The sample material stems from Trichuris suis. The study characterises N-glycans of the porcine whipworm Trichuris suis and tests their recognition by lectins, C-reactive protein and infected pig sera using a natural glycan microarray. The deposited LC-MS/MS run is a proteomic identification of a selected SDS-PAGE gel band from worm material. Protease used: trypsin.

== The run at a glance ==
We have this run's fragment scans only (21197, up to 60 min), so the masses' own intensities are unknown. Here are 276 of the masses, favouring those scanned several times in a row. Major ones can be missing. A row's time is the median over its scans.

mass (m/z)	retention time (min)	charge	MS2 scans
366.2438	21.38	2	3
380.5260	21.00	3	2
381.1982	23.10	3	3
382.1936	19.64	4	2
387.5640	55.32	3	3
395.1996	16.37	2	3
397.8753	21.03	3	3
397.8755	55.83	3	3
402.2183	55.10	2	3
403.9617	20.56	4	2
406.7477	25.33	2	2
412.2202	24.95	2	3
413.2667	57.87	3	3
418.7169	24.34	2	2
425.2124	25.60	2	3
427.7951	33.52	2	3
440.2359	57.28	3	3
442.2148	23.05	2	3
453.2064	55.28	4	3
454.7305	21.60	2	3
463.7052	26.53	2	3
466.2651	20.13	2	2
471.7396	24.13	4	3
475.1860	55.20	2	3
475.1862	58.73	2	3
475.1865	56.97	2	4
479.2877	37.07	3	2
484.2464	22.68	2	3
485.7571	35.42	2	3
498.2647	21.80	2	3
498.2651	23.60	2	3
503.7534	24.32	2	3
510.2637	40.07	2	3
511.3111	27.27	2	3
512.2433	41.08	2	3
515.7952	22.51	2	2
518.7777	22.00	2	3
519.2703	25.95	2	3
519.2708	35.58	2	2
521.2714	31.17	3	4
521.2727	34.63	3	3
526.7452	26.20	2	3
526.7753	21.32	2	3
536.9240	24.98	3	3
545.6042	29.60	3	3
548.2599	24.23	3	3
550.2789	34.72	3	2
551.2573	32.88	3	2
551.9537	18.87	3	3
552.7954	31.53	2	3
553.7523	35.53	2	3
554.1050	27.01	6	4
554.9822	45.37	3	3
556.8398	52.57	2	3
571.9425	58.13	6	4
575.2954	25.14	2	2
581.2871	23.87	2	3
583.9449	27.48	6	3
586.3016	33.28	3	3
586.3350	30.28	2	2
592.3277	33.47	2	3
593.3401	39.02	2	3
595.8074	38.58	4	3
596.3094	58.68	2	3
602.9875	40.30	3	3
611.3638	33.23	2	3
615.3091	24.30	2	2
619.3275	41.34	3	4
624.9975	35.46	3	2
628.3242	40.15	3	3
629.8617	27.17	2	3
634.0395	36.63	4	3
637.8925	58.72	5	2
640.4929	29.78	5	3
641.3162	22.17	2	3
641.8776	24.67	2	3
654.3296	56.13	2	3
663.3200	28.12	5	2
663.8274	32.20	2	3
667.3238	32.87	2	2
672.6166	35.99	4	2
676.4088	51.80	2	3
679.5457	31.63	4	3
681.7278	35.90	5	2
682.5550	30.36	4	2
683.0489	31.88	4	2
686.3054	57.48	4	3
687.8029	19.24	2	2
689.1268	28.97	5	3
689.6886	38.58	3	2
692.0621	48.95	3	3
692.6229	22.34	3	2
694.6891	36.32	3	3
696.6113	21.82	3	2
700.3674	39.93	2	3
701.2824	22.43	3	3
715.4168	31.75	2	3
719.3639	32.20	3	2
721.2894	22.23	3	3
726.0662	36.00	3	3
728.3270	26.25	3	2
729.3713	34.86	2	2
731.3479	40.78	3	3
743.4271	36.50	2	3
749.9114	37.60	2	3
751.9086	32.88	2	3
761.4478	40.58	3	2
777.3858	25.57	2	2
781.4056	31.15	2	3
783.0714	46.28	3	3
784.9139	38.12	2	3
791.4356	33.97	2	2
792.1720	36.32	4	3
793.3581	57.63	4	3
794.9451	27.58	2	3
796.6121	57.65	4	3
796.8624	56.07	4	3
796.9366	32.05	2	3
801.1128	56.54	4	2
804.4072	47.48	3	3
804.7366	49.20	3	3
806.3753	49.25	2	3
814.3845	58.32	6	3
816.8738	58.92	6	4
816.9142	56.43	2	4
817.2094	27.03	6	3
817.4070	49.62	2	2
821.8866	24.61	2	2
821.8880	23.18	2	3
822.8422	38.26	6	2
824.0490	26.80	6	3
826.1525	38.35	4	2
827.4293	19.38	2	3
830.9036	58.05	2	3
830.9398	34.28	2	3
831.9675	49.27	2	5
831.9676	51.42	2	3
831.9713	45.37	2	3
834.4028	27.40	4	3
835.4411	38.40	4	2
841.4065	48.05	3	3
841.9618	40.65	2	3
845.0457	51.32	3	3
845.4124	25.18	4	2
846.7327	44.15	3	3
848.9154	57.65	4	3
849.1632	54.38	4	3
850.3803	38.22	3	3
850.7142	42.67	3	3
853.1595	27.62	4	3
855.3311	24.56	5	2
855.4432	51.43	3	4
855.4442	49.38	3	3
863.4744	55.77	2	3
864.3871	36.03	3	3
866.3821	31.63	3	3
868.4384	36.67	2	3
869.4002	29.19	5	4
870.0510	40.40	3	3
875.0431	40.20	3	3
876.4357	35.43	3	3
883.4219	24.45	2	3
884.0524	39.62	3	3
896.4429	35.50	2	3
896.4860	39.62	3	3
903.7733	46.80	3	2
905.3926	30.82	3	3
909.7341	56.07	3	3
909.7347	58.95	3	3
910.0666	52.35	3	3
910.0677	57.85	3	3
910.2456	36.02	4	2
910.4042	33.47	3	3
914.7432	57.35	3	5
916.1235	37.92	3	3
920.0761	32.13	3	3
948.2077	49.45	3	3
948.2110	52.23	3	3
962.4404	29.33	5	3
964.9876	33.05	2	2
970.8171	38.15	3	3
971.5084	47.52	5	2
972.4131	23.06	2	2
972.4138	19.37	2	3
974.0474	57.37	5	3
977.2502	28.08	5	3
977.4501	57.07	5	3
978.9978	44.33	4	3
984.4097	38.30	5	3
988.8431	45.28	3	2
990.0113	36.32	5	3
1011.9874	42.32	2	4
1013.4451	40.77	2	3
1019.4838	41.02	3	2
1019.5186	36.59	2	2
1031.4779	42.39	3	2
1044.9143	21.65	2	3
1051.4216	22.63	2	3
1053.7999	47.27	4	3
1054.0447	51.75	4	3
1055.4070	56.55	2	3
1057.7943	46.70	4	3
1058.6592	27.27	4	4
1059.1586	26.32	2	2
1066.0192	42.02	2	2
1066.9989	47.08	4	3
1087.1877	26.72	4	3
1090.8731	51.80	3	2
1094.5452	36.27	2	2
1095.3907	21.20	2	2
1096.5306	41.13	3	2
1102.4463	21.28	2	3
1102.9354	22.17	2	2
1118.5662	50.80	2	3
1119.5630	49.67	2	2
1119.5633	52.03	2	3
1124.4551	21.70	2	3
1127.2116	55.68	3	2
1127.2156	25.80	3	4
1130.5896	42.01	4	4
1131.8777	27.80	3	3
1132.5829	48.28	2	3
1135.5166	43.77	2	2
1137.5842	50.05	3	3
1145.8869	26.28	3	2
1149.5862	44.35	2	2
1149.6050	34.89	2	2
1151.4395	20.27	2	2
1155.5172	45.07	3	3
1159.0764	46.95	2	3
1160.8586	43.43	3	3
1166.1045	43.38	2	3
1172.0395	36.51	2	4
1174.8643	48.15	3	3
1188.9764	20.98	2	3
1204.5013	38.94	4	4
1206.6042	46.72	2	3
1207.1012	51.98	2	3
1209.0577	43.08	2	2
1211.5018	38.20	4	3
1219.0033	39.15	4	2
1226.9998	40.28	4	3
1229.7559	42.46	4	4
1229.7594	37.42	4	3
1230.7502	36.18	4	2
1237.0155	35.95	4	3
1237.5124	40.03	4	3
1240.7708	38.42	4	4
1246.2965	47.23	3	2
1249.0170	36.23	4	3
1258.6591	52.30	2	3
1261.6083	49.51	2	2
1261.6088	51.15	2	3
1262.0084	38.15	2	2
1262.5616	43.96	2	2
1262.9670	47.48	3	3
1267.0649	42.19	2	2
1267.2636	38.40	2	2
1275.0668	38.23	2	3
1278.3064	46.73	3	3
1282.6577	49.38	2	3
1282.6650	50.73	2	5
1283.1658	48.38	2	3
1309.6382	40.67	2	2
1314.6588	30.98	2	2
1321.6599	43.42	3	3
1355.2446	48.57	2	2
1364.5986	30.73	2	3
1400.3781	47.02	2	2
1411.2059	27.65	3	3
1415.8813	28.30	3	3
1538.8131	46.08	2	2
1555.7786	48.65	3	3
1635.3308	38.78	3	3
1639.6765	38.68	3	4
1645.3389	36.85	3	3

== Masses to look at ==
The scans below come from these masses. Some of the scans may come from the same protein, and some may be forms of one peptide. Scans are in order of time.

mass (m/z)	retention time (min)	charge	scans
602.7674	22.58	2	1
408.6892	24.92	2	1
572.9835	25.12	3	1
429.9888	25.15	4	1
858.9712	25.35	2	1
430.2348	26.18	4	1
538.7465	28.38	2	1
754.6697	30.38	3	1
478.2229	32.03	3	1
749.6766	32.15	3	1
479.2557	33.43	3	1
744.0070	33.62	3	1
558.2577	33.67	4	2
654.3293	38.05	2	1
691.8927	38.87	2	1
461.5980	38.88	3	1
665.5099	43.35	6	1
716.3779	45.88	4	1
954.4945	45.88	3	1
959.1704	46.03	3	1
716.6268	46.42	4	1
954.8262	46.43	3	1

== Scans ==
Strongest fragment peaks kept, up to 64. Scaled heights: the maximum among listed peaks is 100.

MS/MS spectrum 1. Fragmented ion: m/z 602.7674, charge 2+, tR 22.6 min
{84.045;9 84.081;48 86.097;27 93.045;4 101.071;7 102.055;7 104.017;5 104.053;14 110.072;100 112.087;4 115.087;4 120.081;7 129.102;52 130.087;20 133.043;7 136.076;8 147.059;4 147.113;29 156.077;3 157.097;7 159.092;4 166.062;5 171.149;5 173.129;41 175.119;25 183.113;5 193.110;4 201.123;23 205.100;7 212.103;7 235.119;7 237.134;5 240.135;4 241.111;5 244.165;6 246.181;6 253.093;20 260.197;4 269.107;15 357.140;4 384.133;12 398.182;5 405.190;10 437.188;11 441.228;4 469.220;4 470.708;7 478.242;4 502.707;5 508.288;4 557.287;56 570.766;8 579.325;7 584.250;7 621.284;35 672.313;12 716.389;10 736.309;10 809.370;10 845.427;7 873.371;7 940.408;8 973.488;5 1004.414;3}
Ion assignments: 175.12 [y1 +R] | 621.28 [y5] | 736.31 [y6 +D] | 873.37 [y7 +H] | 437.19 [y7^2] | 1004.41 [y8 +M] | 502.71 [y8^2] | 201.12 [b2 +SI] | 469.22 [b4 +MH] | 584.25 [b5 +D] | 557.29 [y5-CH4SO] | 672.31 [y6-CH4SO] | 809.37 [y7-CH4SO] | 405.19 [y7-CH4SO^2] | 940.41 [y8-CH4SO] | 470.71 [y8-CH4SO^2] | 183.11 [b2-H2O] | 173.13 [a2] | 441.23 [a4] | 570.77 [precursor-CH4SO^2] | 384.13 [internal MHD] | 86.10 [L/I immonium] | 104.05 [M immonium] | 110.07 [H immonium] | 112.09 [R-NH3 immonium]
Best match: SIMHDPM(ox)AMR
Certainty: 50%
Not ruled out: SIMHDPMAM(ox)R (50%)
The site of the modification is ambiguous.
From: phosphoenolpyruvate carboxykinase (GTP) (M513_02015, A0A085MIT4)

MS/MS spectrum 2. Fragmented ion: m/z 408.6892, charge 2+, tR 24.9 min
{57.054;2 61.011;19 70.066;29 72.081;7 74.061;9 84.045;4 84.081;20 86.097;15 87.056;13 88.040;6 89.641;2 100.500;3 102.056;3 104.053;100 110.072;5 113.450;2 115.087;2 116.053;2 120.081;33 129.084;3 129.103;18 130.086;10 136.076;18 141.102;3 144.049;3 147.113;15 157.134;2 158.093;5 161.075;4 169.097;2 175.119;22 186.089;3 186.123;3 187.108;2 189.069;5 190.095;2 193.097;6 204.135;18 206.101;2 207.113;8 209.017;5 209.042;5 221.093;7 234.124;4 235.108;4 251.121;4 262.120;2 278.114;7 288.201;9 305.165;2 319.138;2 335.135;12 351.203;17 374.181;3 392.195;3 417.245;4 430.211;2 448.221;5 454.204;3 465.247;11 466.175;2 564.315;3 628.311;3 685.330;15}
Ion assignments: 147.11 [y1 +K] | 204.14 [y2 +G] | 351.20 [y3 +F] | 465.25 [y4 +N] | 628.31 [y5 +Y] | 685.33 [y6 +G] | 189.07 [b2 +MG] | 466.18 [b4 +YN] | 129.10 [y1-H2O] | 130.09 [y1-NH3] | 186.12 [y2-H2O] | 187.11 [y2-NH3] | 448.22 [y4-NH3] | 161.08 [a2] | 193.10 [internal GY-CO] | 221.09 [internal GY] | 234.12 [internal NF-CO] | 262.12 [internal NF] | 278.11 [internal YN] | 319.14 [internal NFG] | 335.14 [internal GYN] | 84.08 [K-NH3 immonium] | 87.06 [N immonium] | 104.05 [M immonium] | 120.08 [F immonium] | 136.08 [Y immonium]
Best match: MGYNFGK
Certainty: 99%
From: phosphoenolpyruvate carboxykinase (GTP) (M513_02015, A0A085MIT4)

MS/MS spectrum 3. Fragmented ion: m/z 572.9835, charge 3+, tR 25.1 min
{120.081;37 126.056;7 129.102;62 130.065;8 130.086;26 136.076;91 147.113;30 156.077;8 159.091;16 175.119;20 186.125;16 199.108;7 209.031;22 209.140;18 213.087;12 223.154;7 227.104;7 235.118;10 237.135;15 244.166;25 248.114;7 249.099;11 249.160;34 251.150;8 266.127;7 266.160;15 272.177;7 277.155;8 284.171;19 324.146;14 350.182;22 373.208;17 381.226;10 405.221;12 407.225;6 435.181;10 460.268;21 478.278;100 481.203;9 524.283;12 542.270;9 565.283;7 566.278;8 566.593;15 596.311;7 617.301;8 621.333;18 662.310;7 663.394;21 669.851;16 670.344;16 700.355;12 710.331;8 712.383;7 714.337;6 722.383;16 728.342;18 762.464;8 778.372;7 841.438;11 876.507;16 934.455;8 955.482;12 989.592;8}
Ion assignments: 147.11 [y1 +K] | 284.17 [y2 +H] | 381.23 [y3 +P] | 478.28 [y4 +P] | 663.39 [y6 +GK] | 762.46 [y7 +V] | 876.51 [y8 +N] | 989.59 [y9 +I] | 277.16 [b2 +YL] | 542.27 [b4 +QH] | 841.44 [b6 +WI] | 955.48 [b7 +N] | 129.10 [y1-H2O] | 130.09 [y1-NH3] | 266.16 [y2-H2O] | 460.27 [y4-H2O] | 712.38 [y12-NH3^2] | 249.16 [a2] | 186.13 [internal GK] | 235.12 [internal PH] | 266.13 [internal QH] | 324.15 [internal HW] | 136.08 [Y immonium] | 159.09 [W immonium]
Best match: YLQHWINVGKPPHK
Certainty: 99%
From: phosphoenolpyruvate carboxykinase (GTP) (M513_02015, A0A085MIT4)

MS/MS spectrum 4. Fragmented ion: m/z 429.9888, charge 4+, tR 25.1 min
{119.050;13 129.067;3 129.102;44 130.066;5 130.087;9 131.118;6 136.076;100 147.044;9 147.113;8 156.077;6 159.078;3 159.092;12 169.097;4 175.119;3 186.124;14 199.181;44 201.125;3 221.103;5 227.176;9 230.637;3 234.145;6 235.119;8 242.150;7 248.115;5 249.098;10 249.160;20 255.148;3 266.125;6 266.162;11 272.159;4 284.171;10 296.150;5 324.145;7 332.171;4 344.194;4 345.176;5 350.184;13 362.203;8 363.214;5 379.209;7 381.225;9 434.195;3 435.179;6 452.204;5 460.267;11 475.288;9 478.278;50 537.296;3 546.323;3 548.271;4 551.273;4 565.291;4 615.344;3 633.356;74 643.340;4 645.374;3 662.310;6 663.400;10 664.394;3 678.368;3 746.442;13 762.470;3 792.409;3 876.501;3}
The same neutral mass as scan 3, at another charge and at about the same time. Shared peaks include that scan's y1, y2, y3, y4, y6, y7 and y8.
Ion assignments: 147.11 [y1 +K] | 284.17 [y2 +H] | 381.23 [y3 +P] | 478.28 [y4 +P] | 663.40 [y6 +GK] | 762.47 [y7 +V] | 876.50 [y8 +N] | 129.10 [y1-H2O] | 130.09 [y1-NH3] | 266.16 [y2-H2O] | 363.21 [y3-H2O] | 460.27 [y4-H2O] | 249.16 [a2] | 332.17 [internal PPH] | 379.21 [internal LQH] | 452.20 [internal QHW] | 551.27 [internal HWIN] | 565.29 [internal LQHW] | 136.08 [Y immonium] | 159.09 [W immonium]
Best match: YLQHWINVGKPPHK
Certainty: 99%
From: phosphoenolpyruvate carboxykinase (GTP) (M513_02015, A0A085MIT4)
Further peaks fit a co-eluting peptide: LLSALQSK (2+, m/z 430.27): 227.18 [b2] | 234.15 [y2] | 362.20 [y3] | 475.29 [y4] | 546.32 [y5] | 633.36 [y6] | 746.44 [y7]

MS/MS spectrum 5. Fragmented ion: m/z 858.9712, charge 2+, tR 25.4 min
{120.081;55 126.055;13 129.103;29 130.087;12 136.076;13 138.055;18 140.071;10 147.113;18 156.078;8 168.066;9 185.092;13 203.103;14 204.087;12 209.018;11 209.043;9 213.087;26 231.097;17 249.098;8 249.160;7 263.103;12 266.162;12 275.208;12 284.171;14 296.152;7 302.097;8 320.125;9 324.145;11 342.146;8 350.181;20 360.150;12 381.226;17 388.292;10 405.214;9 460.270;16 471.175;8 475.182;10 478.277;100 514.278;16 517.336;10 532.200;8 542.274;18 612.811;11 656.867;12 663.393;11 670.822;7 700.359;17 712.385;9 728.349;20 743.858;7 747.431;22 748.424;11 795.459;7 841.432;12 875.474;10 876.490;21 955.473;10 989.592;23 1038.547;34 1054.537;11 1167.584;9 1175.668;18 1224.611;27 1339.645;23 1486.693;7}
The same neutral mass as scan 3, at another charge and at about the same time. Shared peaks include that scan's b7, y1, y2, y3, y4, y6, y8 and y9.
Ion assignments: 147.11 [y1 +K] | 284.17 [y2 +H] | 381.23 [y3 +P] | 478.28 [y4 +P] | 663.39 [y6 +GK] | 876.49 [y8 +NV] | 989.59 [y9 +I] | 1175.67 [y10 +W] | 656.87 [y11^2 +H] | 405.21 [b3 +YLQ] | 542.27 [b4 +H] | 728.35 [b5 +W] | 841.43 [b6 +I] | 955.47 [b7 +N] | 1054.54 [b8 +V] | 129.10 [y1-H2O] | 130.09 [y1-NH3] | 266.16 [y2-H2O] | 712.39 [y12-NH3^2] | 249.16 [a2] | 514.28 [a4] | 700.36 [a5] | 136.08 [Y immonium]
Best match: YLQHWINVGKPPHK
Certainty: 99%
From: phosphoenolpyruvate carboxykinase (GTP) (M513_02015, A0A085MIT4)
Further peaks fit a co-eluting peptide: ETFDGEYQTEELKK (2+, m/z 858.90): 231.10 [b2] | 275.21 [y2] | 388.29 [y3] | 517.34 [y4] | 1038.55 [y8] | 1167.58 [y9] | 1224.61 [y10] | 1339.65 [y11]

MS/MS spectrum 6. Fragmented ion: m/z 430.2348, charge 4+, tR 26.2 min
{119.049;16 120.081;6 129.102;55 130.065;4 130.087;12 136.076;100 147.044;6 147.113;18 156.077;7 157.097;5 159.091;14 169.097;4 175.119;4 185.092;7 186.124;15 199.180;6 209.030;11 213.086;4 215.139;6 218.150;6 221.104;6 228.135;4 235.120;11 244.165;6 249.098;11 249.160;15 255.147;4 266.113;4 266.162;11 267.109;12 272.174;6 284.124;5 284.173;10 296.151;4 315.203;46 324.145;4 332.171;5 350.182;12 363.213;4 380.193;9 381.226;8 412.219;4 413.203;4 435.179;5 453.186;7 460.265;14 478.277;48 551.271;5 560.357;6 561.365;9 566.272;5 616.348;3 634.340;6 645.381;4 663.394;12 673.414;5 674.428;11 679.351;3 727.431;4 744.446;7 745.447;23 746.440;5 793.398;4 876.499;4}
Against scan 3, the neutral mass is about 0.98 Da heavier. The peaks in common include scan 3's y1, y2, y3, y4, y6 and y8.
Ion assignments: 147.11 [y1 +K] | 284.17 [y2 +H] | 381.23 [y3 +P] | 478.28 [y4 +P] | 663.39 [y6 +GK] | 876.50 [y8 +NV] | 129.10 [y1-H2O] | 130.09 [y1-NH3] | 266.16 [y2-H2O] | 363.21 [y3-H2O] | 460.27 [y4-H2O] | 413.20 [b6-NH3^2] | 249.16 [a2] | 332.17 [internal PPH] | 380.19 [internal LQ(deam)H] | 453.19 [internal Q(deam)HW] | 551.27 [internal HWIN] | 566.27 [internal LQ(deam)HW] | 136.08 [Y immonium] | 159.09 [W immonium]
Best match: YLQ(deam)HWINVGKPPHK
Certainty: 60%
Not ruled out: YLQHWINVGKPPHK isolated at M+1 (15%); YLQHWIN(deam)VGKPPHK (10%)
From: phosphoenolpyruvate carboxykinase (GTP) (M513_02015, A0A085MIT4)

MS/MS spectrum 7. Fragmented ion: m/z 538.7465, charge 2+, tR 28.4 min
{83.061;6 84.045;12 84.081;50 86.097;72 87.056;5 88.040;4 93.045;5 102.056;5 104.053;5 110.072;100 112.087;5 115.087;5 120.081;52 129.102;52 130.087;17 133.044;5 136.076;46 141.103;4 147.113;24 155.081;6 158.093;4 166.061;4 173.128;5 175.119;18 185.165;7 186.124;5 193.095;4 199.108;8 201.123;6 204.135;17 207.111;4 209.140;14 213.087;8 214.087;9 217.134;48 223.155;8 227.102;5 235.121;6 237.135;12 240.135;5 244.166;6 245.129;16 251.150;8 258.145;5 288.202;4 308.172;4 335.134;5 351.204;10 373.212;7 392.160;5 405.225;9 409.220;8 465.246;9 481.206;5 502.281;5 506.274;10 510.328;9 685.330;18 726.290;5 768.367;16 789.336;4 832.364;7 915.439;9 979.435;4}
Compared with scan 2, this peptide measures about 260.11 Da heavier. Recurring here: that scan's y1, y2, y3, y4 and y6. Moved by the same mass: that scan's b4 to 726.29 (b6 here).
Ion assignments: 147.11 [y1 +K] | 204.14 [y2 +G] | 351.20 [y3 +F] | 465.25 [y4 +N] | 685.33 [y6 +GY] | 832.36 [y7 +M(ox)] | 979.44 [y8 +F] | 245.13 [b2 +PF] | 392.16 [b3 +M(ox)] | 726.29 [b6 +GYN] | 129.10 [y1-H2O] | 130.09 [y1-NH3] | 186.12 [y2-H2O] | 768.37 [y7-CH4SO] | 915.44 [y8-CH4SO] | 217.13 [a2] | 335.13 [internal GYN] | 84.08 [K-NH3 immonium] | 87.06 [N immonium] | 104.05 [M immonium] | 120.08 [F immonium] | 136.08 [Y immonium]
Best match: PFM(ox)GYNFGK
Certainty: 99%
From: phosphoenolpyruvate carboxykinase (GTP) (M513_02015, A0A085MIT4)

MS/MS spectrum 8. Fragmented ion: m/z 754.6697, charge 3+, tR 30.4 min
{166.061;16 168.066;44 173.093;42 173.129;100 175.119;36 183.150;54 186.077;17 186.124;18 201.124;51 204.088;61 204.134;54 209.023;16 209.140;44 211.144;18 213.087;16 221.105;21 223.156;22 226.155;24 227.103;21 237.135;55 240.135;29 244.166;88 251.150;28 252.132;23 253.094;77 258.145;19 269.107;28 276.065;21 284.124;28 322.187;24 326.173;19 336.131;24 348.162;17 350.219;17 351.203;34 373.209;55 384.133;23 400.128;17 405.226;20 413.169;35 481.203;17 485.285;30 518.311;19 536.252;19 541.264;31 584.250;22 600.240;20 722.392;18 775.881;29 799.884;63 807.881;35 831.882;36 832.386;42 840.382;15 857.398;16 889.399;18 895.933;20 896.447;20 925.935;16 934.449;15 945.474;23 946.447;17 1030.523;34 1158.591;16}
Ion assignments: 204.13 [y2 +GK] | 351.20 [y3 +F] | 831.88 [y14^2] | 889.40 [y15^2 +D] | 201.12 [b2 +SI] | 348.16 [b3 +M(ox)] | 600.24 [b5 +HD] | 186.12 [y2-H2O] | 799.88 [y14-CH4SO^2] | 857.40 [y15-CH4SO^2] | 173.13 [a2] | 832.39 [y14^2 13C]
Best match: SIM(ox)HDPMAMRPFM(ox)GYNFGK
Certainty: 50%
Not ruled out: SIM(ox)HDPM(ox)AMRPFMGYNFGK (20%); SIM(ox)HDPMAM(ox)RPFMGYNFGK (20%)
The site of the modification is ambiguous.
From: phosphoenolpyruvate carboxykinase (GTP) (M513_02015, A0A085MIT4)

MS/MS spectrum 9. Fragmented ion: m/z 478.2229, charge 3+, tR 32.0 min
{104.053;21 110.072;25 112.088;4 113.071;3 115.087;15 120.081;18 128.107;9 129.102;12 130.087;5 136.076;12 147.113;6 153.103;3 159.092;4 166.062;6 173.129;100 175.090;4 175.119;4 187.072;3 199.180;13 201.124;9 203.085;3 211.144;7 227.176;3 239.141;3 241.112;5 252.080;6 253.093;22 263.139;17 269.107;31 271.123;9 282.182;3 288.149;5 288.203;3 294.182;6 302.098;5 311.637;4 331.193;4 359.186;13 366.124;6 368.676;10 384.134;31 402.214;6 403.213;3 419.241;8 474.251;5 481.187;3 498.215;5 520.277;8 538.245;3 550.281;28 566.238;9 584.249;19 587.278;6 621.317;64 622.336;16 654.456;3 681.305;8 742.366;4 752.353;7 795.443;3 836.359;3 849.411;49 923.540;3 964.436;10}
Ion assignments: 263.14 [y2 +PF] | 419.24 [y3 +R] | 550.28 [y4 +M] | 621.32 [y5 +A] | 752.35 [y6 +M] | 849.41 [y7 +P] | 964.44 [y8 +D] | 201.12 [b2 +SI] | 584.25 [b5 +MHD] | 681.31 [b6 +P] | 402.21 [y3-NH3] | 566.24 [b5-H2O] | 173.13 [a2] | 175.09 [internal MA-CO] | 203.09 [internal MA] | 241.11 [internal MH-CO] | 253.09 [internal HD] | 269.11 [internal MH] | 288.15 [internal MR] | 359.19 [internal AMR] | 384.13 [internal MHD] | 481.19 [internal MHDP] | 587.28 [internal PMAMR] | 104.05 [M immonium] | 110.07 [H immonium] | 112.09 [R-NH3 immonium] | 120.08 [F immonium]
Best match: SIMHDPMAMRPF
Certainty: 99%
From: phosphoenolpyruvate carboxykinase (GTP) (M513_02015, A0A085MIT4)

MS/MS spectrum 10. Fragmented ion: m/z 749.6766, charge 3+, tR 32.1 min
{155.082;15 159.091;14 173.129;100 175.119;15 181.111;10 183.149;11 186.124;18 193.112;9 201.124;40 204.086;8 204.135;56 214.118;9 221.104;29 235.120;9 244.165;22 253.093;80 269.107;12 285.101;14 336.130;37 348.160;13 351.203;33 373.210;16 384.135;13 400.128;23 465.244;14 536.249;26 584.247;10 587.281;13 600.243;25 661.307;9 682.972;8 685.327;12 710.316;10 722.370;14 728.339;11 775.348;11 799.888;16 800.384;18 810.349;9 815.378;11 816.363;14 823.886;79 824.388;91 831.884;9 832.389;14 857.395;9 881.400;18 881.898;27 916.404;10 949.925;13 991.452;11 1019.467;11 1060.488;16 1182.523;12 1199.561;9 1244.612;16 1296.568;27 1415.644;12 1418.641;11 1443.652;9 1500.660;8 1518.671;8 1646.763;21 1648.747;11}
Ion assignments: 204.14 [y2 +GK] | 351.20 [y3 +F] | 465.24 [y4 +N] | 685.33 [y6 +GY] | 816.36 [y7 +M] | 1060.49 [y9 +PF] | 775.35 [y13^2] | 1646.76 [y14 +P] | 823.89 [y14^2] | 881.40 [y15^2 +D] | 949.93 [y16^2 +H] | 201.12 [b2 +SI] | 348.16 [b3 +M(ox)] | 600.24 [b5 +HD] | 186.12 [y2-H2O] | 1199.56 [y10-NH3] | 815.38 [y14-NH3^2] | 536.25 [b5-CH4SO] | 173.13 [a2] | 400.13 [internal M(ox)HD] | 587.28 [internal PMAMR] | 824.39 [y14^2 13C] | 881.90 [y15^2 13C]
Best match: SIM(ox)HDPMAMRPFMGYNFGK isolated at M+1
Certainty: 99%
From: phosphoenolpyruvate carboxykinase (GTP) (M513_02015, A0A085MIT4)

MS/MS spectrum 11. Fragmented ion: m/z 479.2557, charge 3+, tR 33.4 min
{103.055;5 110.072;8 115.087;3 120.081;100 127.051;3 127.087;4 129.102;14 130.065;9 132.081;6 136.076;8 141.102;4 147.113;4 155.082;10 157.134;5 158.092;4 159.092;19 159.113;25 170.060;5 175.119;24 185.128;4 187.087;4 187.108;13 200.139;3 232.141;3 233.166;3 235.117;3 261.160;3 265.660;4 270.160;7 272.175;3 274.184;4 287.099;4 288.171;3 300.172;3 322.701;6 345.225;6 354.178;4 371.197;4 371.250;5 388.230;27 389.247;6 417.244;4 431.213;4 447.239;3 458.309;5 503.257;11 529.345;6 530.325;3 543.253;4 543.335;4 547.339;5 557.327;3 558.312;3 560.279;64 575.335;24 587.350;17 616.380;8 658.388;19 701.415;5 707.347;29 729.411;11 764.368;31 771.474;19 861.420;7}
Ion assignments: 175.12 [y1 +R] | 274.18 [y2 +V] | 388.23 [y3 +N] | 503.26 [y4 +D] | 560.28 [y5 +G] | 707.35 [y6 +F] | 354.18 [y6^2] | 764.37 [y7 +G] | 861.42 [y8 +P] | 431.21 [y8^2] | 575.34 [b4] | 288.17 [b4^2] | 729.41 [b6 +PG] | 158.09 [y1-NH3] | 543.25 [y5-NH3] | 557.33 [b4-H2O] | 558.31 [b4-NH3] | 547.34 [a4] | 701.42 [a6] | 127.09 [internal PG-CO] | 155.08 [internal PG] | 233.17 [internal FL-CO] | 261.16 [internal FL] | 272.18 [internal LW-CO] | 287.10 [internal GDN] | 300.17 [internal LW] | 447.24 [internal FLW] | 120.08 [F immonium] | 159.09 [W immonium]
Best match: KFLWPGFGDNVR
Certainty: 99%
From: phosphoenolpyruvate carboxykinase (GTP) (M513_02015, A0A085MIT4)

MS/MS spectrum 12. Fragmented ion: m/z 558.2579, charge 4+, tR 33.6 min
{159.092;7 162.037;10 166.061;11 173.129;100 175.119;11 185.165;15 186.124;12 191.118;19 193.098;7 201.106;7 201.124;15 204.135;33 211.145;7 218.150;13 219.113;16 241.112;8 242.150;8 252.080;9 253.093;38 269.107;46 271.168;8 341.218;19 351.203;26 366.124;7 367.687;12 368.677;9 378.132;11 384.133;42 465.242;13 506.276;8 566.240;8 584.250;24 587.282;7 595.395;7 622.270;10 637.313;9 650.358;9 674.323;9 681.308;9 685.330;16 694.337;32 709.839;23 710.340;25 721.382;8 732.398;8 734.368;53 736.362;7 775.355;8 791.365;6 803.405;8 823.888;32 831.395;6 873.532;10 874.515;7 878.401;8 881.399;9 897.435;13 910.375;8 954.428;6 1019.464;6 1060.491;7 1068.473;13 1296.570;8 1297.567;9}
Compared with scan 9, this peptide measures about 797.36 Da heavier. Recurring here: scan 9's b2, b5 and b6. Moved by the same mass: that scan's y2 to 1060.49 (y9 here).
Ion assignments: 204.14 [y2 +GK] | 351.20 [y3 +F] | 465.24 [y4 +N] | 685.33 [y6 +GY] | 1060.49 [y9 +PFM] | 674.32 [y11^2 +MR] | 709.84 [y12^2 +A] | 775.36 [y13^2 +M] | 823.89 [y14^2 +P] | 881.40 [y15^2 +D] | 201.12 [b2 +SI] | 584.25 [b5 +MHD] | 681.31 [b6 +P] | 186.12 [y2-H2O] | 566.24 [b5-H2O] | 173.13 [a2] | 384.13 [internal MHD] | 587.28 [internal PMAMR] | 710.34 [y12^2 13C]
Best match: SIMHDPMAMRPFMGYNFGK
Certainty: 99%
From: phosphoenolpyruvate carboxykinase (GTP) (M513_02015, A0A085MIT4)

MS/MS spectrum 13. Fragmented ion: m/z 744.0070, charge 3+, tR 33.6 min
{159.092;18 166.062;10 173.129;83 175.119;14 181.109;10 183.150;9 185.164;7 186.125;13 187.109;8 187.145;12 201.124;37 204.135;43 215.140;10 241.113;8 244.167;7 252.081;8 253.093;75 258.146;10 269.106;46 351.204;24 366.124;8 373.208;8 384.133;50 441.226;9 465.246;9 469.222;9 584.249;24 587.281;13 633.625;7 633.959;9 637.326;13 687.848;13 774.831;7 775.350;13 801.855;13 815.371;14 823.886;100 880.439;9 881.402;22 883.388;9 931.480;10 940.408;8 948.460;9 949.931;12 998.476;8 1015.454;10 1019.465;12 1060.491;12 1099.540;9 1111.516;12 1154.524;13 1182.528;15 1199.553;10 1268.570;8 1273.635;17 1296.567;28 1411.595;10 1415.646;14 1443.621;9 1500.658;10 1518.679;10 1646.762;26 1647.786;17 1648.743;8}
Same neutral mass as scan 12, in a different charge state and at about the same time. Recurring here: that scan's b5, y2, y3, y4, y9, y13^2, y14^2 and y15^2.
Ion assignments: 204.14 [y2 +GK] | 351.20 [y3 +F] | 465.25 [y4 +N] | 1060.49 [y9] | 775.35 [y13^2] | 1646.76 [y14 +P] | 823.89 [y14^2] | 881.40 [y15^2 +D] | 949.93 [y16^2 +H] | 633.63 [y16^3] | 1015.45 [y17^2 +M] | 201.12 [b2 +SI] | 469.22 [b4 +MH] | 584.25 [b5 +D] | 883.39 [b8 +PMA] | 801.86 [b14^2] | 940.41 [b16^2 +YN] | 186.13 [y2-H2O] | 187.11 [y2-NH3] | 1199.55 [y10-NH3] | 815.37 [y14-NH3^2] | 173.13 [a2] | 441.23 [a4] | 241.11 [internal MH-CO] | 253.09 [internal HD] | 269.11 [internal MH] | 384.13 [internal MHD] | 587.28 [internal PMAMR] | 633.96 [y16^3 13C]
Best match: SIMHDPMAMRPFMGYNFGK
Certainty: 99%
From: phosphoenolpyruvate carboxykinase (GTP) (M513_02015, A0A085MIT4)

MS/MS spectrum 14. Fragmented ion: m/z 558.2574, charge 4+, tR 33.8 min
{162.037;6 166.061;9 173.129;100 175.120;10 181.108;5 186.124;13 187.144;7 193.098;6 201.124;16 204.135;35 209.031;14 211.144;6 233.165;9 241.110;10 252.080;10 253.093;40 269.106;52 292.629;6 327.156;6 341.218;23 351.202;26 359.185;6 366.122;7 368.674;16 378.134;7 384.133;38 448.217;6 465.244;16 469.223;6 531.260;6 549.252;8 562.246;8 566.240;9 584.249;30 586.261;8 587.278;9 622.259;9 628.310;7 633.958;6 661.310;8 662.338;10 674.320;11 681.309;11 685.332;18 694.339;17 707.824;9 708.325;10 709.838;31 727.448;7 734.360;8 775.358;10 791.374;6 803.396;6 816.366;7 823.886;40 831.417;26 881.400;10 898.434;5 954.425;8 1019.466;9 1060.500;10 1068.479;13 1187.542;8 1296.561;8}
The same neutral mass as scan 13, in a different charge state and at about the same time. The peaks in common include that scan's b5, y2, y3, y4, y9, y13^2, y14^2 and y15^2.
Ion assignments: 204.14 [y2 +GK] | 351.20 [y3 +F] | 465.24 [y4 +N] | 628.31 [y5 +Y] | 685.33 [y6 +G] | 816.37 [y7 +M] | 1060.50 [y9 +PF] | 674.32 [y11^2 +MR] | 709.84 [y12^2 +A] | 775.36 [y13^2 +M] | 823.89 [y14^2 +P] | 881.40 [y15^2 +D] | 201.12 [b2 +SI] | 469.22 [b4 +MH] | 584.25 [b5 +D] | 292.63 [b5^2] | 681.31 [b6 +P] | 707.82 [b12^2] | 186.12 [y2-H2O] | 448.22 [y4-NH3] | 566.24 [b5-H2O] | 173.13 [a2] | 241.11 [internal MH-CO] | 253.09 [internal HD] | 269.11 [internal MH] | 359.19 [internal AMR] | 384.13 [internal MHD] | 587.28 [internal PMAMR] | 708.33 [b12^2 13C]
Best match: SIMHDPMAMRPFMGYNFGK
Certainty: 99%
From: phosphoenolpyruvate carboxykinase (GTP) (M513_02015, A0A085MIT4)

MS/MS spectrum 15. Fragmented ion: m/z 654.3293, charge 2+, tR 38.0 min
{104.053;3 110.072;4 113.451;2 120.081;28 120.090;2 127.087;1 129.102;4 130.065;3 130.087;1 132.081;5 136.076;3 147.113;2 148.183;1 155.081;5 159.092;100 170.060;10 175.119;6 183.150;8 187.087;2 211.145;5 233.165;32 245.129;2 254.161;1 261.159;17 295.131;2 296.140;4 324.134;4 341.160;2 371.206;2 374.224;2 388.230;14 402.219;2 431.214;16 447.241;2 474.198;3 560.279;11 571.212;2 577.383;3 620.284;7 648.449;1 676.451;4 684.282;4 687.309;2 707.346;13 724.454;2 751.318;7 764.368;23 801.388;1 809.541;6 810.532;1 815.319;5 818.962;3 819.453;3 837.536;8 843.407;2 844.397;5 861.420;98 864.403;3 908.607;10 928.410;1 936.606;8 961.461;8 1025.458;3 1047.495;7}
Compared with scan 11, this peptide measures about 128.10 Da lighter. Shared peaks include scan 11's y1, y3, y5, y6, y7, y8 and y8^2. Moved by the same mass: scan 11's b4 to 447.24 (b3 here).
Ion assignments: 175.12 [y1 +R] | 388.23 [y3 +NV] | 560.28 [y5 +GD] | 707.35 [y6 +F] | 764.37 [y7 +G] | 861.42 [y8 +P] | 431.21 [y8^2] | 1047.50 [y9 +W] | 261.16 [b2 +FL] | 447.24 [b3 +W] | 371.21 [y3-NH3] | 843.41 [y8-H2O] | 844.40 [y8-NH3] | 233.17 [a2] | 127.09 [internal PG-CO] | 155.08 [internal PG] | 341.16 [internal WPG] | 474.20 [internal PGFGD] | 120.08 [F immonium] | 159.09 [W immonium]
Best match: FLWPGFGDNVR
Certainty: 99%
From: phosphoenolpyruvate carboxykinase (GTP) (M513_02015, A0A085MIT4)

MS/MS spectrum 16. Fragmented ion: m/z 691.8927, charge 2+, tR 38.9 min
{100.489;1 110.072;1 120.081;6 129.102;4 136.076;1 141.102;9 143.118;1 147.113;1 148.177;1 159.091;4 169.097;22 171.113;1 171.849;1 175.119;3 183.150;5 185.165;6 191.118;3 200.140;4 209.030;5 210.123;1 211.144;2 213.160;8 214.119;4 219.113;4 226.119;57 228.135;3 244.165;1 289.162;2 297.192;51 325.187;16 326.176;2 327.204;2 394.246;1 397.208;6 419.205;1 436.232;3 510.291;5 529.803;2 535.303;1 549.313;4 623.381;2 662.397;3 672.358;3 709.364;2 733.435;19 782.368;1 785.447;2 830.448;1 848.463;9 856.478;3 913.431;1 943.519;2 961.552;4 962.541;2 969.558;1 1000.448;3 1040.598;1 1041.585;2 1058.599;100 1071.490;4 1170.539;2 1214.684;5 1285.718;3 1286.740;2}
Ion assignments: 175.12 [y1 +R] | 289.16 [y3 +GG] | 436.23 [y4 +F] | 549.31 [y5 +I] | 662.40 [y6 +I] | 733.44 [y7 +A] | 848.46 [y8 +D] | 961.55 [y9 +I] | 1058.60 [y10 +P] | 529.80 [y10^2] | 1214.68 [y12 +GV] | 1285.72 [y13 +A] | 169.10 [b2 +PA] | 226.12 [b3 +G] | 325.19 [b4 +V] | 419.21 [y4-NH3] | 830.45 [y8-H2O] | 1040.60 [y10-H2O] | 141.10 [a2] | 297.19 [a4] | 183.15 [internal PI-CO] | 211.14 [internal PI] | 228.14 [internal AGV] | 397.21 [internal PIDA] | 510.29 [internal PIDAI] | 120.08 [F immonium]
Best match: PAGVPIDAIIFGGR
Certainty: 99%
From: phosphoenolpyruvate carboxykinase (GTP) (M513_02015, A0A085MIT4)

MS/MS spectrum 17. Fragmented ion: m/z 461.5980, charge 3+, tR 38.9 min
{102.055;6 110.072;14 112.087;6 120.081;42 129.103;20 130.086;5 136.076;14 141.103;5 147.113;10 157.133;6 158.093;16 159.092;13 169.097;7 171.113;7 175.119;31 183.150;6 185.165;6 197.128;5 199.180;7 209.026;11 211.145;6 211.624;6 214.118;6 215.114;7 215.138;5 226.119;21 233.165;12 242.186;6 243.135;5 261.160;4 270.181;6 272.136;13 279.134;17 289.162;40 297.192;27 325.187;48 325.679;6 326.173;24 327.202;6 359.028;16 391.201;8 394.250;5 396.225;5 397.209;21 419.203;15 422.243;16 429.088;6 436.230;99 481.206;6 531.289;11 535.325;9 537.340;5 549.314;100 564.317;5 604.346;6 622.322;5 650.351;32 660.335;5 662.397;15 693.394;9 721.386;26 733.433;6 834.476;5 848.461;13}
The same neutral mass as scan 16, in a different charge state and at about the same time. The peaks in common include that scan's b4, y1, y3, y4, y5, y6, y7 and y8.
Ion assignments: 175.12 [y1 +R] | 289.16 [y3 +GG] | 436.23 [y4 +F] | 549.31 [y5 +I] | 662.40 [y6 +I] | 733.43 [y7 +A] | 848.46 [y8 +D] | 169.10 [b2 +PA] | 226.12 [b3 +G] | 325.19 [b4 +V] | 422.24 [b5 +P] | 535.33 [b6 +I] | 650.35 [b7 +D] | 721.39 [b8 +A] | 834.48 [b9 +I] | 158.09 [y1-NH3] | 215.11 [y2-NH3] | 272.14 [y3-NH3] | 419.20 [y4-NH3] | 141.10 [a2] | 297.19 [a4] | 693.39 [a8] | 183.15 [internal PI-CO] | 197.13 [internal VP] | 211.15 [internal PI] | 233.17 [internal IF-CO] | 261.16 [internal IF] | 326.17 [internal PID] | 397.21 [internal PIDA] | 112.09 [R-NH3 immonium] | 120.08 [F immonium]
Best match: PAGVPIDAIIFGGR
Certainty: 99%
From: phosphoenolpyruvate carboxykinase (GTP) (M513_02015, A0A085MIT4)

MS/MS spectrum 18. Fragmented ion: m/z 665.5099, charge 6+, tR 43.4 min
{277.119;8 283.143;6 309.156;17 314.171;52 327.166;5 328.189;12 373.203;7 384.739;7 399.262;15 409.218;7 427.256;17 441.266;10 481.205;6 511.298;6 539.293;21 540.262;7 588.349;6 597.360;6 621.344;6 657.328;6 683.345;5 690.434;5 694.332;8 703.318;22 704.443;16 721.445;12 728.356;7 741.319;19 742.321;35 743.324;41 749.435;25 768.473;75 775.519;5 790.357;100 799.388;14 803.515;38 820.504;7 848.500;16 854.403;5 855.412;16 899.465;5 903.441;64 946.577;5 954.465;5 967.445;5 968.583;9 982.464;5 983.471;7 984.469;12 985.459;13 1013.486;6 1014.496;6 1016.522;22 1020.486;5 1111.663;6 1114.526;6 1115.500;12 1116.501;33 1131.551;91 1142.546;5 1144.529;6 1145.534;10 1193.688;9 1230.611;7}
Ion assignments: 683.35 [y7] | 1142.55 [y12] | 954.47 [y27^3] | 539.29 [b5] | 749.44 [b7 +PL] | 848.50 [b8 +V] | 799.39 [y16-NH3^2] | 511.30 [a5] | 820.50 [a8]
Best match: RPEGVPLVFETFSWLHGIFTGAC(cam)LKSEATAAAEHAGK isolated at M+3
Certainty: 60%
From: phosphoenolpyruvate carboxykinase (GTP) (M513_02015, A0A085MIT4), if the peptide is right

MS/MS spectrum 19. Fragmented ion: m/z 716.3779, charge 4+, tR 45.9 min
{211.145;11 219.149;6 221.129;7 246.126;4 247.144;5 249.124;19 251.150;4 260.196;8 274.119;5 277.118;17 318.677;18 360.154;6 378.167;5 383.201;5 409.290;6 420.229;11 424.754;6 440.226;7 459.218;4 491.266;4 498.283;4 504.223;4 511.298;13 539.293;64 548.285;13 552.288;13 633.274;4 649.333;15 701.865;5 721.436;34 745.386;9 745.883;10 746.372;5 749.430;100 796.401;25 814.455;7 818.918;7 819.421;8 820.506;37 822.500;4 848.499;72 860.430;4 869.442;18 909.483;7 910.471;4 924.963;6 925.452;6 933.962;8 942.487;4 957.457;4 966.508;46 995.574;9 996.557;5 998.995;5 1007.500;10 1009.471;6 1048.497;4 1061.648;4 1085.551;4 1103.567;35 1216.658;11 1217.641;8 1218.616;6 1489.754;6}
Ion assignments: 260.20 [y2 +LK] | 420.23 [y3 +C(cam)] | 491.27 [y4 +A] | 548.29 [y5 +G] | 649.33 [y6 +T] | 796.40 [y7 +F] | 909.48 [y8 +I] | 966.51 [y9 +G] | 1103.57 [y10 +H] | 552.29 [y10^2] | 1216.66 [y11 +L] | 701.87 [y12^2 +W] | 1489.75 [y13 +S] | 745.39 [y13^2] | 818.92 [y14^2 +F] | 869.44 [y15^2 +T] | 933.96 [y16^2 +E] | 1007.50 [y17^2 +F] | 383.20 [b3 +RPE] | 440.23 [b4 +G] | 539.29 [b5 +V] | 318.68 [b6^2 +P] | 749.43 [b7 +L] | 848.50 [b8 +V] | 424.75 [b8^2] | 995.57 [b9 +F] | 498.28 [b9^2] | 1085.55 [y10-H2O] | 860.43 [y15-H2O^2] | 924.96 [y16-H2O^2] | 925.45 [y16-NH3^2] | 999.00 [y17-NH3^2] | 511.30 [a5] | 721.44 [a7] | 820.51 [a8] | 211.15 [internal PL] | 219.15 [internal VF-CO] | 221.13 [internal TF-CO] | 246.13 [internal SW-CO] | 247.14 [internal VF] | 249.12 [internal TF] | 251.15 [internal LH] | 274.12 [internal SW] | 277.12 [internal FE] | 360.15 [internal FET-H2O] | 378.17 [internal FET] | 745.88 [y13^2 13C] | 819.42 [y14^2 13C]
Best match: RPEGVPLVFETFSWLHGIFTGAC(cam)LK isolated at M+1
Certainty: 99%
From: phosphoenolpyruvate carboxykinase (GTP) (M513_02015, A0A085MIT4)

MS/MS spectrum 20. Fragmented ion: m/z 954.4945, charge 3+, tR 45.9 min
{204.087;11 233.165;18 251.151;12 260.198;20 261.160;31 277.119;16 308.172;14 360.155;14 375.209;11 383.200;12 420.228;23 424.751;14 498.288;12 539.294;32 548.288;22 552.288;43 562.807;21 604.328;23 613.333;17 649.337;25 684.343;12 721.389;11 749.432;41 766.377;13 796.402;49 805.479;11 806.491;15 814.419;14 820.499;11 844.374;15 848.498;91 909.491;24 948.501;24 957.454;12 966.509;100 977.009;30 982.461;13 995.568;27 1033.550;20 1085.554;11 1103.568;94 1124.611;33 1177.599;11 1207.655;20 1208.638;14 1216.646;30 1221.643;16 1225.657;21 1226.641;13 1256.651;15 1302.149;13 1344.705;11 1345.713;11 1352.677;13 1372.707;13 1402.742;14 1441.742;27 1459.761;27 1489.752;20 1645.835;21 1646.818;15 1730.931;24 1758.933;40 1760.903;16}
Ion assignments: 260.20 [y2 +LK] | 420.23 [y3 +C(cam)] | 548.29 [y5 +GA] | 649.34 [y6 +T] | 796.40 [y7 +F] | 909.49 [y8 +I] | 966.51 [y9 +G] | 1103.57 [y10 +H] | 552.29 [y10^2] | 1216.65 [y11 +L] | 1402.74 [y12 +W] | 1489.75 [y13 +S] | 383.20 [b3 +RPE] | 539.29 [b5 +GV] | 749.43 [b7 +PL] | 848.50 [b8 +V] | 424.75 [b8^2] | 995.57 [b9 +F] | 498.29 [b9^2] | 1124.61 [b10 +E] | 562.81 [b10^2] | 1225.66 [b11 +T] | 613.33 [b11^2] | 1372.71 [b12 +F] | 1459.76 [b13 +S] | 1645.84 [b14 +W] | 1758.93 [b15 +L] | 948.50 [b16^2 +H] | 977.01 [b17^2 +G] | 1033.55 [b18^2 +I] | 1221.64 [b22^2] | 1085.55 [y10-H2O] | 1207.66 [b11-H2O] | 1208.64 [b11-NH3] | 604.33 [b11-H2O^2] | 1441.74 [b13-H2O] | 721.39 [b13-H2O^2] | 814.42 [b14-H2O^2] | 1177.60 [b21-NH3^2] | 820.50 [a8] | 1730.93 [a15] | 233.17 [internal IF-CO] | 251.15 [internal LH] | 261.16 [internal IF] | 277.12 [internal FE] | 308.17 [internal LHG]
Best match: RPEGVPLVFETFSWLHGIFTGAC(cam)LK
Certainty: 99%
From: phosphoenolpyruvate carboxykinase (GTP) (M513_02015, A0A085MIT4)

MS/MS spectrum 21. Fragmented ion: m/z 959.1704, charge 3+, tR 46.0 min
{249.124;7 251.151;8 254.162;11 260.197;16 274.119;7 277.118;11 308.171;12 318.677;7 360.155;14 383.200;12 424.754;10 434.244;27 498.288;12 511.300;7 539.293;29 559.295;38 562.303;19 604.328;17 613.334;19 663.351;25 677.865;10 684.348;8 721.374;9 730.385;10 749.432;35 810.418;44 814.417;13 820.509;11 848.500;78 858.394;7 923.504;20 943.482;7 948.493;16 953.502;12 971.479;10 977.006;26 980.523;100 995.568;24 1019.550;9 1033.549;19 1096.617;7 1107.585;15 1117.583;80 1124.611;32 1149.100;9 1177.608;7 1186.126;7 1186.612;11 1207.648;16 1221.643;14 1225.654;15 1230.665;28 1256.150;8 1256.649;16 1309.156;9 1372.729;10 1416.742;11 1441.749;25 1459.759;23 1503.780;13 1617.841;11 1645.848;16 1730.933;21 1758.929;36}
Relative to scan 20, this peptide measures about 14.03 Da heavier. The peaks in common include scan 20's b13, b14, b15, b16^2, b17^2, b18^2, b22^2 and y2. Shifted by that mass: that scan's y3 to 434.24, y5 to 562.30, y6 to 663.35, y7 to 810.42, y8 to 923.50.
Ion assignments: 260.20 [y2 +LK] | 434.24 [y3 +C(pam)] | 562.30 [y5 +GA] | 663.35 [y6 +T] | 810.42 [y7 +F] | 923.50 [y8 +I] | 980.52 [y9 +G] | 1117.58 [y10 +H] | 559.30 [y10^2] | 1230.67 [y11 +L] | 1416.74 [y12 +W] | 1503.78 [y13 +S] | 254.16 [b2 +RP] | 383.20 [b3 +E] | 539.29 [b5 +GV] | 318.68 [b6^2 +P] | 749.43 [b7 +L] | 848.50 [b8 +V] | 424.75 [b8^2] | 995.57 [b9 +F] | 498.29 [b9^2] | 1124.61 [b10 +E] | 1225.65 [b11 +T] | 613.33 [b11^2] | 1372.73 [b12 +F] | 1459.76 [b13 +S] | 730.39 [b13^2] | 1645.85 [b14 +W] | 1758.93 [b15 +L] | 948.49 [b16^2 +H] | 977.01 [b17^2 +G] | 1033.55 [b18^2 +I] | 1186.13 [b21^2 +FTG] | 1221.64 [b22^2 +A] | 1107.59 [b10-NH3] | 1207.65 [b11-H2O] | 604.33 [b11-H2O^2] | 677.87 [b12-H2O^2] | 1441.75 [b13-H2O] | 721.37 [b13-H2O^2] | 814.42 [b14-H2O^2] | 1149.10 [b20-NH3^2] | 1177.61 [b21-NH3^2] | 511.30 [a5] | 820.51 [a8] | 1096.62 [a10] | 1617.84 [a14] | 1730.93 [a15] | 953.50 [precursor-NH3^3] | 249.12 [internal TF] | 251.15 [internal LH] | 274.12 [internal SW] | 277.12 [internal FE] | 308.17 [internal LHG]
Best match: RPEGVPLVFETFSWLHGIFTGAC(pam)LK
Certainty: 90%
From: phosphoenolpyruvate carboxykinase (GTP) (M513_02015, A0A085MIT4)

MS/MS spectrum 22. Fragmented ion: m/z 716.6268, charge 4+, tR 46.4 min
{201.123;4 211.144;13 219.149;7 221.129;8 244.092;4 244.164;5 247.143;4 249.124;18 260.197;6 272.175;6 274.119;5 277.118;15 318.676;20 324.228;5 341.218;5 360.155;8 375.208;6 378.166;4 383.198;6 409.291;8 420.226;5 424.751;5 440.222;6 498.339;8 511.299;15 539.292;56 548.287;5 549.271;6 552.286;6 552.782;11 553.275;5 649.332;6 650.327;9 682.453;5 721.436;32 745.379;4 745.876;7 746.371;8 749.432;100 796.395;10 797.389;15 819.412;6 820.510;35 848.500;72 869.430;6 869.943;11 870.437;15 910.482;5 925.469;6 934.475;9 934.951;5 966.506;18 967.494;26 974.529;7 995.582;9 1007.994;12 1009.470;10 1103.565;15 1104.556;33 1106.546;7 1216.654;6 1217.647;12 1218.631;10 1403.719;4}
Ion assignments: 260.20 [y2 +LK] | 420.23 [y3 +C(cam)] | 548.29 [y5 +GA] | 649.33 [y6 +T] | 796.40 [y7 +F] | 966.51 [y9 +GI] | 1103.57 [y10 +H] | 552.29 [y10^2] | 1216.65 [y11 +L] | 745.38 [y13^2 +SW] | 869.43 [y15^2 +TF] | 383.20 [b3 +RPE] | 440.22 [b4 +G] | 539.29 [b5 +V] | 318.68 [b6^2 +P] | 749.43 [b7 +L] | 848.50 [b8 +V] | 424.75 [b8^2] | 995.58 [b9 +F] | 1104.56 [y19-H2O^2] | 511.30 [a5] | 721.44 [a7] | 211.14 [internal PL] | 219.15 [internal VF-CO] | 221.13 [internal TF-CO] | 247.14 [internal VF] | 249.12 [internal TF] | 274.12 [internal SW] | 277.12 [internal FE] | 360.16 [internal FET-H2O] | 378.17 [internal FET] | 745.88 [y13^2 13C] | 746.37 [y13^2 13C2] | 1217.65 [y11 13C]
Best match: RPEGVPLVFETFSWLHGIFTGAC(cam)LK isolated at M+2
Certainty: 99%
From: phosphoenolpyruvate carboxykinase (GTP) (M513_02015, A0A085MIT4)

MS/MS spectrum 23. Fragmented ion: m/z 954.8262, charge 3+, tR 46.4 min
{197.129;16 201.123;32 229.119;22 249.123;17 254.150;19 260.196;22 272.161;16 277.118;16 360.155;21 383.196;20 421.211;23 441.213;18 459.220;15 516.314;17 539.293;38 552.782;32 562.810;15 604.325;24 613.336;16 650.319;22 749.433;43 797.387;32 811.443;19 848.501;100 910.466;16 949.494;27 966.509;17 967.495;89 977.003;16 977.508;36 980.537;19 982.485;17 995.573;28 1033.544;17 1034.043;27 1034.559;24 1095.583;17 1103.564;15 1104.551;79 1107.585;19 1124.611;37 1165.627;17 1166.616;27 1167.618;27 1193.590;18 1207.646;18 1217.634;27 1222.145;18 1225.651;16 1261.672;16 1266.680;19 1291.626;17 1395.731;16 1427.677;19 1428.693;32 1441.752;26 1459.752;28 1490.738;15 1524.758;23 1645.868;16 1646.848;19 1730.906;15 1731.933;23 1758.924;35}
Ion assignments: 260.20 [y2 +LK] | 966.51 [y9] | 1103.56 [y10 +H] | 383.20 [b3 +RPE] | 539.29 [b5 +GV] | 749.43 [b7 +PL] | 848.50 [b8 +V] | 995.57 [b9 +F] | 1124.61 [b10 +E] | 562.81 [b10^2] | 1225.65 [b11 +T] | 613.34 [b11^2] | 1459.75 [b13 +FS] | 1645.87 [b14 +W] | 1758.92 [b15 +L] | 977.00 [b17^2 +HG] | 1033.54 [b18^2 +I] | 949.49 [y9-NH3] | 1104.55 [y19-H2O^2] | 1107.59 [b10-NH3] | 1207.65 [b11-H2O] | 604.33 [b11-H2O^2] | 1441.75 [b13-H2O] | 197.13 [internal VP] | 249.12 [internal TF] | 254.15 [internal GVP] | 277.12 [internal FE] | 977.51 [b17^2 13C] | 1034.04 [b18^2 13C]
Best match: RPEGVPLVFETFSWLHGIFTGAC(cam)LK isolated at M+1
Certainty: 99%
From: phosphoenolpyruvate carboxykinase (GTP) (M513_02015, A0A085MIT4)

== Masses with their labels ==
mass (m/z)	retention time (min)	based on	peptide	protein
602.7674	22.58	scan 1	SIMHDPM(ox)AMR (site uncertain)	phosphoenolpyruvate carboxykinase (GTP) (A0A085MIT4)
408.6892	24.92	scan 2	MGYNFGK	phosphoenolpyruvate carboxykinase (GTP) (A0A085MIT4)
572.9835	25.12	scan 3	YLQHWINVGKPPHK	phosphoenolpyruvate carboxykinase (GTP) (A0A085MIT4)
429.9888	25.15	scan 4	YLQHWINVGKPPHK	phosphoenolpyruvate carboxykinase (GTP) (A0A085MIT4)
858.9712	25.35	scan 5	YLQHWINVGKPPHK	phosphoenolpyruvate carboxykinase (GTP) (A0A085MIT4)
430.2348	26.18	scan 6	YLQ(deam)HWINVGKPPHK (modification uncertain)	phosphoenolpyruvate carboxykinase (GTP) (A0A085MIT4)
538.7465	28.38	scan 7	PFM(ox)GYNFGK	phosphoenolpyruvate carboxykinase (GTP) (A0A085MIT4)
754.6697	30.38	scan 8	SIM(ox)HDPMAMRPFM(ox)GYNFGK (site uncertain)	phosphoenolpyruvate carboxykinase (GTP) (A0A085MIT4)
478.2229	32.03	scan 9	SIMHDPMAMRPF	phosphoenolpyruvate carboxykinase (GTP) (A0A085MIT4)
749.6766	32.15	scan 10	SIM(ox)HDPMAMRPFMGYNFGK isolated at M+1	phosphoenolpyruvate carboxykinase (GTP) (A0A085MIT4)
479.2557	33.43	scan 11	KFLWPGFGDNVR	phosphoenolpyruvate carboxykinase (GTP) (A0A085MIT4)
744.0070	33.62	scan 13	SIMHDPMAMRPFMGYNFGK	phosphoenolpyruvate carboxykinase (GTP) (A0A085MIT4)
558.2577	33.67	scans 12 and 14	SIMHDPMAMRPFMGYNFGK	phosphoenolpyruvate carboxykinase (GTP) (A0A085MIT4)
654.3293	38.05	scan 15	FLWPGFGDNVR	phosphoenolpyruvate carboxykinase (GTP) (A0A085MIT4)
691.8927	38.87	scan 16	PAGVPIDAIIFGGR	phosphoenolpyruvate carboxykinase (GTP) (A0A085MIT4)
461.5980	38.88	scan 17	PAGVPIDAIIFGGR	phosphoenolpyruvate carboxykinase (GTP) (A0A085MIT4)
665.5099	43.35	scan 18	RPEGVPLVFETFSWLHGIFTGAC(cam)LKSEATAAAEHAGK isolated at M+3 (uncertain)	phosphoenolpyruvate carboxykinase (GTP) (A0A085MIT4), if the peptide is right
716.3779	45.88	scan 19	RPEGVPLVFETFSWLHGIFTGAC(cam)LK isolated at M+1	phosphoenolpyruvate carboxykinase (GTP) (A0A085MIT4)
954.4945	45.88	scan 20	RPEGVPLVFETFSWLHGIFTGAC(cam)LK	phosphoenolpyruvate carboxykinase (GTP) (A0A085MIT4)
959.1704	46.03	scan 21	RPEGVPLVFETFSWLHGIFTGAC(pam)LK	phosphoenolpyruvate carboxykinase (GTP) (A0A085MIT4)
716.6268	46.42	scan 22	RPEGVPLVFETFSWLHGIFTGAC(cam)LK isolated at M+2	phosphoenolpyruvate carboxykinase (GTP) (A0A085MIT4)
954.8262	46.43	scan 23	RPEGVPLVFETFSWLHGIFTGAC(cam)LK isolated at M+1	phosphoenolpyruvate carboxykinase (GTP) (A0A085MIT4)

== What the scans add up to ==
- Scans 1, 2, 3, 4, 5, 6, 7, 8, 9, 10, 11, 12, 13, 14, 15, 16, 17, 19, 20, 21, 22 and 23: 10 peptides of phosphoenolpyruvate carboxykinase (GTP) (M513_02015, A0A085MIT4). These scans cover residues 457-495, 508-540 and 557-568 of its 655 residues. Scan 18 may belong here too.